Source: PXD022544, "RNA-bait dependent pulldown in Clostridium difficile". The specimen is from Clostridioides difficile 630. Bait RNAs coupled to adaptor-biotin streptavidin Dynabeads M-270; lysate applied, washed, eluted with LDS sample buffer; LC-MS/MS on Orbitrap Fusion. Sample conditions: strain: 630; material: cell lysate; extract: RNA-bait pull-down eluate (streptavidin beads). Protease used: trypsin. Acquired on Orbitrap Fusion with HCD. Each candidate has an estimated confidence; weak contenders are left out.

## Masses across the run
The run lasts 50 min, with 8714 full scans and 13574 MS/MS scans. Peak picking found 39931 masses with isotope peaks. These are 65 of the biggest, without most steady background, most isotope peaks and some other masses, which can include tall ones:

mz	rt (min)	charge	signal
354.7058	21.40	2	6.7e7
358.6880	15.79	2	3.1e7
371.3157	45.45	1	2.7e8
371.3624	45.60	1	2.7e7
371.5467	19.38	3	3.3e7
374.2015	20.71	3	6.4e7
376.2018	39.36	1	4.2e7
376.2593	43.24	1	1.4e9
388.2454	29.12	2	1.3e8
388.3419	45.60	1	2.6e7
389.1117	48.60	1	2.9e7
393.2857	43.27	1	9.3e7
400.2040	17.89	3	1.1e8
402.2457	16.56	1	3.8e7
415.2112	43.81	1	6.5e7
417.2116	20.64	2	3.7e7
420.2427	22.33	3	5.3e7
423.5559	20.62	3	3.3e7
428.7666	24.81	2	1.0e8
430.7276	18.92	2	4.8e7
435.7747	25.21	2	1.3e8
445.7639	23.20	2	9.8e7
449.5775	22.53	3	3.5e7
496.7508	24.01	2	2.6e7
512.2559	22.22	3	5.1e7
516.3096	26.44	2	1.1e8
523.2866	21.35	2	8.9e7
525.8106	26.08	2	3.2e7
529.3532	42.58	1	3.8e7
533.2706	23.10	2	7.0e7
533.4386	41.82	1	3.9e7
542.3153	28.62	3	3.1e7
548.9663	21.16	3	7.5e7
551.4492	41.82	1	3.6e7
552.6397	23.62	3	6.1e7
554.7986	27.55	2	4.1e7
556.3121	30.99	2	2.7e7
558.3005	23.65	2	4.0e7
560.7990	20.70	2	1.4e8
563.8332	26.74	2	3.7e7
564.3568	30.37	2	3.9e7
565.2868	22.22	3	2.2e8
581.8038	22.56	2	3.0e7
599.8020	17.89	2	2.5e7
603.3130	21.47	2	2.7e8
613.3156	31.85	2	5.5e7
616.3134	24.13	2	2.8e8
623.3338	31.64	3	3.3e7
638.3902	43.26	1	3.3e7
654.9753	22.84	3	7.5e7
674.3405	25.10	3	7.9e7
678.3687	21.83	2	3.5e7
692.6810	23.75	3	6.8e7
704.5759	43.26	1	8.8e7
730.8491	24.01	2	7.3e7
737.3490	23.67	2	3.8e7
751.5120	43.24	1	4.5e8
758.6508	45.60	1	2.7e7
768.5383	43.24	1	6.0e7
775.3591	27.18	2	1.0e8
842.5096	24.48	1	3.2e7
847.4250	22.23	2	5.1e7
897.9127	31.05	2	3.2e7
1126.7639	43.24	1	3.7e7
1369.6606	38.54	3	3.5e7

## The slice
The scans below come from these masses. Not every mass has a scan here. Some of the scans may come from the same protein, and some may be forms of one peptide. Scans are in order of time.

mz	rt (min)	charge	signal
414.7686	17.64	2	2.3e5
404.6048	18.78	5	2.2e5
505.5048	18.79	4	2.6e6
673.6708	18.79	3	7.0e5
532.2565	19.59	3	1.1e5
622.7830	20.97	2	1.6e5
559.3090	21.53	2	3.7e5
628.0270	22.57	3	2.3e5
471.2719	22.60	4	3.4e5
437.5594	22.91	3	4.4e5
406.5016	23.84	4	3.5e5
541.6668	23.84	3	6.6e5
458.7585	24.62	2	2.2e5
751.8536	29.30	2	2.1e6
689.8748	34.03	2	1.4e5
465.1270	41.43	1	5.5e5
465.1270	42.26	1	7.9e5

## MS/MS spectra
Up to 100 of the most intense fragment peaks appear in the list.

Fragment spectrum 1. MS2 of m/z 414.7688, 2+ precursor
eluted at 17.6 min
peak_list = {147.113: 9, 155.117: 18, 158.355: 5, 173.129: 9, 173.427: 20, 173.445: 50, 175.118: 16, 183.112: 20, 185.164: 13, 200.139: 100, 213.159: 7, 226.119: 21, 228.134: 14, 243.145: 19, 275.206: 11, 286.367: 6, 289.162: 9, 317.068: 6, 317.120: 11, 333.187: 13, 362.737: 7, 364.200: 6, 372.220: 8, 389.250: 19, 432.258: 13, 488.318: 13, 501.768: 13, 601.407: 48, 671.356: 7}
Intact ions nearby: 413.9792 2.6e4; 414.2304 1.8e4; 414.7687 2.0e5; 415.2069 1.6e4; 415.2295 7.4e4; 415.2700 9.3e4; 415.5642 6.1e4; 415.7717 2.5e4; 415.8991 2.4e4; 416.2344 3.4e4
Candidate: NILVNKK (prob. 90%)
Source protein: Ethanolamine utilization protein (CD630_19210, Q187N1)
Fragment annotation: a2 = 200.139, y5 = 601.407, y3 = 389.250, int(NK) = 243.145, b2 = 228.134, y4 = 488.318, int(LV-CO) = 185.164, y2 = 275.206, y1 = 147.113, y3-NH3 = 372.220, int(LV) = 213.159

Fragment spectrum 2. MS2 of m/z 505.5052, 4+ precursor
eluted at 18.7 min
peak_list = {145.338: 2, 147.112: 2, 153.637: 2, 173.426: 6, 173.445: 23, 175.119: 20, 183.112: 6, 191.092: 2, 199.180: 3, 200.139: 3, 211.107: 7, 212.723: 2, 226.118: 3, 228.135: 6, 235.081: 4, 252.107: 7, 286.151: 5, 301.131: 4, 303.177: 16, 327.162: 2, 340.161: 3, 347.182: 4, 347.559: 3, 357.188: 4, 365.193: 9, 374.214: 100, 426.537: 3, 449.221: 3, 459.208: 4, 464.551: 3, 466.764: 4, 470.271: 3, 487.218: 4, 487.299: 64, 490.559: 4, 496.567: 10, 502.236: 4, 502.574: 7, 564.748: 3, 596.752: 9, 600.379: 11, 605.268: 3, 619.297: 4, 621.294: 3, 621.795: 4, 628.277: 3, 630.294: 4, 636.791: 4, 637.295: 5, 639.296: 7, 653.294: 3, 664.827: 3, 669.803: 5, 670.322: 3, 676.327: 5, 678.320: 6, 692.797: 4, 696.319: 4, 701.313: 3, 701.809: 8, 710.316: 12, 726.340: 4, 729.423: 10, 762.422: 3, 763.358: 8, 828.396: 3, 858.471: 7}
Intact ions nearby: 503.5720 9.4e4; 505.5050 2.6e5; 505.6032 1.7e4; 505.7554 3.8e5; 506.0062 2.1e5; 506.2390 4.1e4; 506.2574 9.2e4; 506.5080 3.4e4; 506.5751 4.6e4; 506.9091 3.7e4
Candidate: LNHYKDM(ox)DKEEIIAQR (prob. 99%)
Source protein: Acetyl-coenzyme A carboxylase carboxyl transferase subunit alpha (accA, Q187P7)
Fragment annotation: y3 = 374.214, y4 = 487.299, y1 = 175.119, y2 = 303.177, b11++ = 710.316, y5 = 600.379, y6 = 729.423, b3 = 365.193, b11-NH3++ = 701.809, int(NH) = 252.107, y7 = 858.471, b2-NH3 = 211.107, b2 = 228.135, y2-NH3 = 286.151, b10-H2O++ iso1 = 637.295, b10-H2O++ = 636.791, int(HY) = 301.131, y3-NH3 = 357.188, b3-H2O = 347.182, y4-NH3 = 470.271, a2 = 200.139, b11-H2O++ = 701.313

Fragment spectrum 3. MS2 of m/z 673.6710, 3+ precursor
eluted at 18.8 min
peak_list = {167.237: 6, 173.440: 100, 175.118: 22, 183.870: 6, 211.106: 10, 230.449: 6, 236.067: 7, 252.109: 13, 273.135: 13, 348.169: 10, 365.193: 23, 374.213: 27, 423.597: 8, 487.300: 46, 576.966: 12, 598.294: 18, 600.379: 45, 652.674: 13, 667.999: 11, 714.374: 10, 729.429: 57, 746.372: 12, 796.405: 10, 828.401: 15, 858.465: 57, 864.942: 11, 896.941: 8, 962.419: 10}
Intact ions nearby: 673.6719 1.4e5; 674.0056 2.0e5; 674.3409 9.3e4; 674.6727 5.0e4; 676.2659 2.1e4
Same neutral mass as scan 2, in a different charge state and at about the same time. The peaks in common include that scan's b3, y1, y3, y4, y5, y6 and y7.
Candidate: LNHYKDM(ox)DKEEIIAQR (prob. 99%)
Source protein: Acetyl-coenzyme A carboxylase carboxyl transferase subunit alpha (accA, Q187P7)
Fragment annotation: y7 = 858.465, y6 = 729.429, y4 = 487.300, y5 = 600.379, y3 = 374.213, b3 = 365.193, y1 = 175.118, int(NH) = 252.109, y12++ = 746.372, p-NH3+++ = 667.999, b3-NH3 = 348.169, y12-CH4SO++ = 714.374, b2-NH3 = 211.106

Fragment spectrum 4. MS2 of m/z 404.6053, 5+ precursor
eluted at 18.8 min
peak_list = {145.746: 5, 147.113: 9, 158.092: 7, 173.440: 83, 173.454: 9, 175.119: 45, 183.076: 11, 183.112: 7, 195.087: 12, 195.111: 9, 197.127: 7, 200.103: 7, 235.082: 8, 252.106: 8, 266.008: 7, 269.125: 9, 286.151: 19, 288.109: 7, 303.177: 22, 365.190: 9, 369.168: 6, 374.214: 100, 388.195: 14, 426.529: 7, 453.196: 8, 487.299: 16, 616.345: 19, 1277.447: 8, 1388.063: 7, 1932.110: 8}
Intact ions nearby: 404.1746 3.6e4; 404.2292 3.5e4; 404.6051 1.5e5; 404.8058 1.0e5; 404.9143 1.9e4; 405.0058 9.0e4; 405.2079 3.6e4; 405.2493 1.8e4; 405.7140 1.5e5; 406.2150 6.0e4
The same neutral mass as scan 3, in a different charge state and at about the same time. Shared peaks include scan 3's b3, y1, y3 and y4.
Candidate: LNHYKDM(ox)DKEEIIAQR (prob. 90%)
Source protein: Acetyl-coenzyme A carboxylase carboxyl transferase subunit alpha (accA, Q187P7)
Fragment annotation: y3 = 374.214, y1 = 175.119, y2 = 303.177, y2-NH3 = 286.151, y4 = 487.299, b3 = 365.190, y1-NH3 = 158.092, int(AQ) = 200.103

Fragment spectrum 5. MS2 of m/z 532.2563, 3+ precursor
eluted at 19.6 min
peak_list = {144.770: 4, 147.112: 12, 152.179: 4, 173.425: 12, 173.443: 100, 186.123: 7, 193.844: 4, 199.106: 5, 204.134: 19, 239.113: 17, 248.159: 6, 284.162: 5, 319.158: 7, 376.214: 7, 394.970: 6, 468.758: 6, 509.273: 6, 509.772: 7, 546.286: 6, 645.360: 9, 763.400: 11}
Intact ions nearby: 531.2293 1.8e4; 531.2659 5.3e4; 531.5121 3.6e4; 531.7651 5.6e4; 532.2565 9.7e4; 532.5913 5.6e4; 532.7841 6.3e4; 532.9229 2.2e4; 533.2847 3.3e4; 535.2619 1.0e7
Candidate: THM(ox)GTDYKVNIDGK (prob. 99%)
Source protein: Chaperone protein DnaK (dnaK, Q182E8)
Fragment annotation: y2 = 204.134, b2 = 239.113, y1 = 147.112, y6 = 645.360, y2-H2O = 186.123, y3 = 319.158, y5 = 546.286, y8++ = 468.758

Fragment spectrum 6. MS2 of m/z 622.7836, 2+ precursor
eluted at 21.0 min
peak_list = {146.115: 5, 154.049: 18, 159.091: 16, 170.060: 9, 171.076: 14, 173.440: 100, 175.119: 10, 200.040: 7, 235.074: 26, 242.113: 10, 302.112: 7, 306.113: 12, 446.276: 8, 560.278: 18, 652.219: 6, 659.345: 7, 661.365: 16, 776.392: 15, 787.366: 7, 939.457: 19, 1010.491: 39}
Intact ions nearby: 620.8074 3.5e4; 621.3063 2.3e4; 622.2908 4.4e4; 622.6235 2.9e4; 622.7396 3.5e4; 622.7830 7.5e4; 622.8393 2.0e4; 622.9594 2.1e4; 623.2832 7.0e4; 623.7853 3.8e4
Candidate: SM(ox)AYDNTTLGR (prob. 99%)
Source protein: Chaperone protein DnaK (dnaK, Q182E8)
Fragment annotation: y9 = 1010.491, b2 = 235.074, y8 = 939.457, y6 = 661.365, y7 = 776.392, b2-CH4SO = 171.076, b3 = 306.113, b3-CH4SO = 242.113, y1 = 175.119, y4 = 446.276

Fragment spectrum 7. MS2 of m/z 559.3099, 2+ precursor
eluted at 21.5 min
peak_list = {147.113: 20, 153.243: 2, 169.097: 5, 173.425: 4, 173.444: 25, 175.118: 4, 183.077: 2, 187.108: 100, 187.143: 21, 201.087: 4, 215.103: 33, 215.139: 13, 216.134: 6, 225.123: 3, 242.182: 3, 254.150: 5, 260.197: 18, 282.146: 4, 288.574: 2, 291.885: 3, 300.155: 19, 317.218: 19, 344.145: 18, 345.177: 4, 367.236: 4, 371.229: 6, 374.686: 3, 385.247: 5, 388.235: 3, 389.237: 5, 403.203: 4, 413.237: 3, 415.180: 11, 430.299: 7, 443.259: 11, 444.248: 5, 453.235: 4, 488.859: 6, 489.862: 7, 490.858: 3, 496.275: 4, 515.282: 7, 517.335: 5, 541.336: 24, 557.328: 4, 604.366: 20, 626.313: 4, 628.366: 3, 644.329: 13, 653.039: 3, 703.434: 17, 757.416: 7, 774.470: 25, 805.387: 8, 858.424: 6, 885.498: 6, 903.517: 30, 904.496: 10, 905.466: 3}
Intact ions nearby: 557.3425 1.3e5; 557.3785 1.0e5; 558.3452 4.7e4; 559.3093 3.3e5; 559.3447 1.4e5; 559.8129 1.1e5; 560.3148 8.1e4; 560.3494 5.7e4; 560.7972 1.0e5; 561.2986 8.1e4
Candidate: DVEAVSKEIK (prob. 99%)
Source protein: Acetyl-coenzyme A carboxylase carboxyl transferase subunit alpha (accA, Q187P7)
Fragment annotation: a2 = 187.108, b2 = 215.103, y8 = 903.517, y7 = 774.470, y1 = 147.113, y5 = 604.366, int(VEA) = 300.155, y2 = 260.197, b3 = 344.145, y6 = 703.434, b4 = 415.180, y8-H2O++ = 443.259, y8-H2O = 885.498, b8 = 858.424, y3-H2O = 371.229, int(SK) = 216.134, y4 = 517.335, int(VSKE) = 444.248, y3 = 389.237, int(VEA-H2O) = 282.146, int(SKE) = 345.177, int(EA) = 201.087, int(EA-H2O) = 183.077

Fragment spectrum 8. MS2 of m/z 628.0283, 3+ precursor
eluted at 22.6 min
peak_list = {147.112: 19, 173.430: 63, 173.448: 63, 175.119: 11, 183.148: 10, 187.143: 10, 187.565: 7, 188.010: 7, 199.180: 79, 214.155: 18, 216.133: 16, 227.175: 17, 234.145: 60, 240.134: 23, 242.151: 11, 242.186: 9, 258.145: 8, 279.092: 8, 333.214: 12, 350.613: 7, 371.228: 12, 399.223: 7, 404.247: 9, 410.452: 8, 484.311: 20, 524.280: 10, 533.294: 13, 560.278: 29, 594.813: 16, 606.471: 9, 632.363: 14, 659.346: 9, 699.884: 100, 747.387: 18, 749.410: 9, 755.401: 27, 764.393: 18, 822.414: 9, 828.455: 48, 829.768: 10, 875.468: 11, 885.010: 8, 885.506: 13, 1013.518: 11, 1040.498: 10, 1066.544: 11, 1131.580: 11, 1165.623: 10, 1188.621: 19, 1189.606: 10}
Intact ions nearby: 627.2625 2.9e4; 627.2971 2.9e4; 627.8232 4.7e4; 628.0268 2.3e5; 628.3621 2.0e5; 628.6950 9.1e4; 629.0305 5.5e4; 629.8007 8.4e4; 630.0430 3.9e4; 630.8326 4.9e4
Candidate: IIKEPLGGAQKDVEAVSK (prob. 99%)
Source protein: Acetyl-coenzyme A carboxylase carboxyl transferase subunit alpha (accA, Q187P7)
Fragment annotation: y14++ = 699.884, a2 = 199.180, y2 = 234.145, y16++ = 828.455, y15-H2O++ = 755.401, b4 = 484.311, y12 = 1188.621, y1 = 147.112, y15++ = 764.393, y7 = 747.387, b2 = 227.175, y2-H2O = 216.133, y12++ = 594.813, y6 = 632.363, y5 = 533.294, int(IKE) = 371.228, y3 = 333.214, y8 = 875.468, int(PLGGAQ) = 524.280, int(IK) = 242.186, y4 = 404.247, y5-H2O++ = 258.145, int(VEAV) = 399.223

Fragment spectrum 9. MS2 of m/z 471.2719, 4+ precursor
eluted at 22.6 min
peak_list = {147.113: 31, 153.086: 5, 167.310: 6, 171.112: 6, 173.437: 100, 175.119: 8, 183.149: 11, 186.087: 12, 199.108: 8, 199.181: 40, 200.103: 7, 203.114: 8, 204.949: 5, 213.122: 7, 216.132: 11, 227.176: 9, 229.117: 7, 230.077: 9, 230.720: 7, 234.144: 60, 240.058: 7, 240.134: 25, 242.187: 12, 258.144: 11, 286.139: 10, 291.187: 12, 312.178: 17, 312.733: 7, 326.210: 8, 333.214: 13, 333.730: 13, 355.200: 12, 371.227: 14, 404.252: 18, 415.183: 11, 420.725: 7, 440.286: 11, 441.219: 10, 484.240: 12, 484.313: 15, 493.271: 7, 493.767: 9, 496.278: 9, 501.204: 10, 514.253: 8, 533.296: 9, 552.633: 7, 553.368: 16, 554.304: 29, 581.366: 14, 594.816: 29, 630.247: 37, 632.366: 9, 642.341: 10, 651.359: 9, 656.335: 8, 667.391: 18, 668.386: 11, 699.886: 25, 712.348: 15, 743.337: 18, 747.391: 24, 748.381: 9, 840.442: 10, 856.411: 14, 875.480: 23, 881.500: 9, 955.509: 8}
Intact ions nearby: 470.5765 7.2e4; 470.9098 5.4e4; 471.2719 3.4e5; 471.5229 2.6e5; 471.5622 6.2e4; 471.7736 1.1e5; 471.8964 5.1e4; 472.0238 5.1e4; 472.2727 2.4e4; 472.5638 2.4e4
The same neutral mass as scan 8, at another charge and at about the same time. The peaks in common include scan 8's y3, y4, y5, y6, y7, y8, y12++ and y14++.
Candidate: IIKEPLGGAQKDVEAVSK (prob. 99%)
Source protein: Acetyl-coenzyme A carboxylase carboxyl transferase subunit alpha (accA, Q187P7)
Fragment annotation: y2 = 234.144, a2 = 199.181, y1 = 147.113, y12++ = 594.816, y14++ = 699.886, y7 = 747.391, y8 = 875.480, y4 = 404.252, a5 = 553.368, b4 = 484.313, b5 = 581.366, int(IKE) = 371.227, y3 = 333.214, int(KEP) = 355.200, int(GGA) = 186.087, b5++ = 291.187, y2-H2O = 216.132, int(DVEA) = 415.183, y5-H2O++ = 258.144, y5 = 533.296, y6 = 632.366, b2 = 227.176, y9-NH3++ = 493.767, y13++ = 651.359, y9-H2O++ = 493.271, y16+++ = 552.633
Further peaks fit a co-eluting peptide: RDDNELLLEHR, 3+, precursor 470.58. Ions: y1 = 175.119, y2 = 312.178, y3 = 441.219, b4 = 501.204, y4 = 554.304, b5 = 630.247, y5 = 667.391, b6 = 743.337

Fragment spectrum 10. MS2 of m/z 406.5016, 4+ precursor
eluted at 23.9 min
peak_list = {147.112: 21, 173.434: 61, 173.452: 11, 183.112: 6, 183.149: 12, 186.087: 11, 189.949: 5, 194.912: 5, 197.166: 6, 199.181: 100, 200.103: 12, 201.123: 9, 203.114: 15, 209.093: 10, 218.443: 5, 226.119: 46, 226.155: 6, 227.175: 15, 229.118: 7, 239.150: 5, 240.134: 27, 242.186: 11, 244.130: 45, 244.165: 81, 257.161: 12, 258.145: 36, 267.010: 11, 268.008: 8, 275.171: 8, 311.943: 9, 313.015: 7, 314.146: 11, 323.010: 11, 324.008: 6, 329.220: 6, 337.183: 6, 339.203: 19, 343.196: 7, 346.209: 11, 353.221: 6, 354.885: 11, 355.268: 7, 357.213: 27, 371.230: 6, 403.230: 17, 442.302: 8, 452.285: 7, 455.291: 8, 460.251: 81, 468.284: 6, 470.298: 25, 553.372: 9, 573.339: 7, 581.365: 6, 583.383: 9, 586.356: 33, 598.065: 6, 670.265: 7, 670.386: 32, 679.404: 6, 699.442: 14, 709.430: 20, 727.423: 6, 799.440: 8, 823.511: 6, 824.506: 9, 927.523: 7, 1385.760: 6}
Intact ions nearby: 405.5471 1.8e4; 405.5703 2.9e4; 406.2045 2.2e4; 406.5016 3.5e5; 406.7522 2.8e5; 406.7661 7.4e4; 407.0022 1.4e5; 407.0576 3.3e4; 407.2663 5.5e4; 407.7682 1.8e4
Candidate: IIDKIIKEPLGGAQK (prob. 99%)
Source protein: Acetyl-coenzyme A carboxylase carboxyl transferase subunit alpha (accA, Q187P7)
Fragment annotation: a2 = 199.181, y5 = 460.251, y2-NH3 = 258.145, y7 = 670.386, int(IDK) = 357.213, b4 = 470.298, y1 = 147.112, y4 = 403.230, b2 = 227.175, y2-H2O = 257.161, int(GGA) = 186.087, int(GGAQ) = 314.146, y3 = 346.209, b5 = 583.383, y2 = 275.171, a4 = 442.302, y8 = 799.440, y9 = 927.523, int(KII) = 355.268, b4-H2O = 452.285, y6 = 573.339, int(IKEP) = 468.284, int(IKE) = 371.230, int(IKE-H2O) = 353.221

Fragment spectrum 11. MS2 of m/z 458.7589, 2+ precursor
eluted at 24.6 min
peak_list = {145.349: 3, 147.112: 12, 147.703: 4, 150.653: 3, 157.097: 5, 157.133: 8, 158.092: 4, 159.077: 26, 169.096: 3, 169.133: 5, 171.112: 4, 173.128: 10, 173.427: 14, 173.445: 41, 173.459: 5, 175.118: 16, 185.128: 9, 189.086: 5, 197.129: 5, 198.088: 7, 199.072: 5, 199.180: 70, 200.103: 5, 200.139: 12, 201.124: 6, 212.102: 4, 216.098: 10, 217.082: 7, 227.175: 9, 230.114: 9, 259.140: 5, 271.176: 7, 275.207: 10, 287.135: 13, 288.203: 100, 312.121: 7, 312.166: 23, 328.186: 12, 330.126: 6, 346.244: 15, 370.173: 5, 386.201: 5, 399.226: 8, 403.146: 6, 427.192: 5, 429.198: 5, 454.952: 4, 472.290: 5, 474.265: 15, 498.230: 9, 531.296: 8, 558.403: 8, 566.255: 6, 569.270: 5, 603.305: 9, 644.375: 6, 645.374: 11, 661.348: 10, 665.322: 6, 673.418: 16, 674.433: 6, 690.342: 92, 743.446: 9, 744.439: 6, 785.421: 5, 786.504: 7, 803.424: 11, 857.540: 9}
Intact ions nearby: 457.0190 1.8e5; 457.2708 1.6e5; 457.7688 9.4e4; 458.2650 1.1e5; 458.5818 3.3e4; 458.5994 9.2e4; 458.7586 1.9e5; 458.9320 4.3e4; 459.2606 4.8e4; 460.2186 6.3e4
Candidate: LISEADLR (prob. 99%)
Source protein: Ethanolamine utilization protein (CD630_19210, Q187N1)
Fragment annotation: y2 = 288.203, y6 = 690.342, a2 = 199.180, y1 = 175.118, y4 = 474.265, y7 = 803.424, int(IS-CO) = 173.128, y5 = 603.305, b2 = 227.175, int(SE) = 217.082, y2-NH3 = 271.176, int(IS) = 201.124, int(SEAD) = 403.146, y3-NH3 = 386.201, int(EADL) = 429.198, y7-H2O = 785.421, int(SE-H2O) = 199.072, int(SE-CO) = 189.086, y1-NH3 = 158.092
Further peaks fit a co-eluting peptide: TGAASGAAIDVLAKK, 3+, precursor 458.26. Ions: y1 = 147.112, b2 = 159.077, b3 = 230.114, y2 = 275.207, y3 = 346.244, y6 = 673.418, y7 = 786.504, y8 = 857.540

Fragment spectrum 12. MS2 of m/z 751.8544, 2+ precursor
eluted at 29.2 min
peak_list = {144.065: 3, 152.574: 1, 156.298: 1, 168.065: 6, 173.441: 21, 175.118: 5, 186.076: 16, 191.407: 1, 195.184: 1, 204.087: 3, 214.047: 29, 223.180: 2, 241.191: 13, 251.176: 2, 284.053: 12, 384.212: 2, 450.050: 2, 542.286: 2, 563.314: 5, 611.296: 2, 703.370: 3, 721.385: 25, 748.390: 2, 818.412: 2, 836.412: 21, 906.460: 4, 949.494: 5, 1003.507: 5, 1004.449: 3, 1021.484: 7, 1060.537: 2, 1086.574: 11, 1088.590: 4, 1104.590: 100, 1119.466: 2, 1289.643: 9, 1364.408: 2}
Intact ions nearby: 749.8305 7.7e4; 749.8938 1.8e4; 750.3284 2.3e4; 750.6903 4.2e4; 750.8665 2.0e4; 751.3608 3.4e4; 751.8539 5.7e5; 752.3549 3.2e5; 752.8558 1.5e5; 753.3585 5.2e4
Candidate: no peptide assigned

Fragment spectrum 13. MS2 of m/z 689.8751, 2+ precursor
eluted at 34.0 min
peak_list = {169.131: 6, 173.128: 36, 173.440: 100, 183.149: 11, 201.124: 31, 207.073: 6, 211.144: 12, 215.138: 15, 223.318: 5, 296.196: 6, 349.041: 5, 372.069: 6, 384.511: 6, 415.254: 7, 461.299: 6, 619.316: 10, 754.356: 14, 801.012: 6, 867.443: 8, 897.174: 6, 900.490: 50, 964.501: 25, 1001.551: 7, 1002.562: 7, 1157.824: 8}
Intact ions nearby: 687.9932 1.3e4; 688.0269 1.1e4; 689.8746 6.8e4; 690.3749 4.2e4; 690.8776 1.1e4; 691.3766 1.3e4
Candidate: SIITPLAVDFM(ox)R (prob. 90%)
Source protein: Ethanolamine utilization protein (CD630_19210, Q187N1)
Fragment annotation: y8-CH4SO = 900.490, a2 = 173.128, b2 = 201.124, y8 = 964.501, y6 = 754.356, y7 = 867.443, b4 = 415.254, b3-H2O = 296.196

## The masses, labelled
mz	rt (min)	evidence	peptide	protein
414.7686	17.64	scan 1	NILVNKK	Ethanolamine utilization protein (Q187N1)
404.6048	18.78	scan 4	LNHYKDM(ox)DKEEIIAQR	accA
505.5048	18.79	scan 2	LNHYKDM(ox)DKEEIIAQR	accA
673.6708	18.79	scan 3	LNHYKDM(ox)DKEEIIAQR	accA
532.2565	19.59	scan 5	THM(ox)GTDYKVNIDGK	dnaK
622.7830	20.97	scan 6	SM(ox)AYDNTTLGR	dnaK
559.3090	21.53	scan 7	DVEAVSKEIK	accA
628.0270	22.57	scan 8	IIKEPLGGAQKDVEAVSK	accA
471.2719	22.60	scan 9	IIKEPLGGAQKDVEAVSK	accA
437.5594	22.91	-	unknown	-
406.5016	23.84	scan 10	IIDKIIKEPLGGAQK	accA
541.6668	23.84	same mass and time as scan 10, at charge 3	IIDKIIKEPLGGAQK	accA
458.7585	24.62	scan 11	LISEADLR	Ethanolamine utilization protein (Q187N1)
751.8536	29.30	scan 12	unknown	-
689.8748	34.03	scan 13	SIITPLAVDFM(ox)R	Ethanolamine utilization protein (Q187N1)
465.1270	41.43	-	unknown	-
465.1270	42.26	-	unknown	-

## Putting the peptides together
- Scans 1, 11 and 13: 3 peptides of Ethanolamine utilization protein (CD630_19210, Q187N1). These scans cover residues 198-205 and 214-232 of its 241 residues.
- Scans 2, 3, 4, 7, 8, 9 and 10: 4 peptides of Acetyl-coenzyme A carboxylase carboxyl transferase subunit alpha (accA, Q187P7). These scans cover residues 257-281 and 288-303 of its 314 residues.
- Scans 5 and 6: 2 peptides of Chaperone protein DnaK (dnaK, Q182E8). These scans cover residues 71-84 and 418-428 of its 615 residues.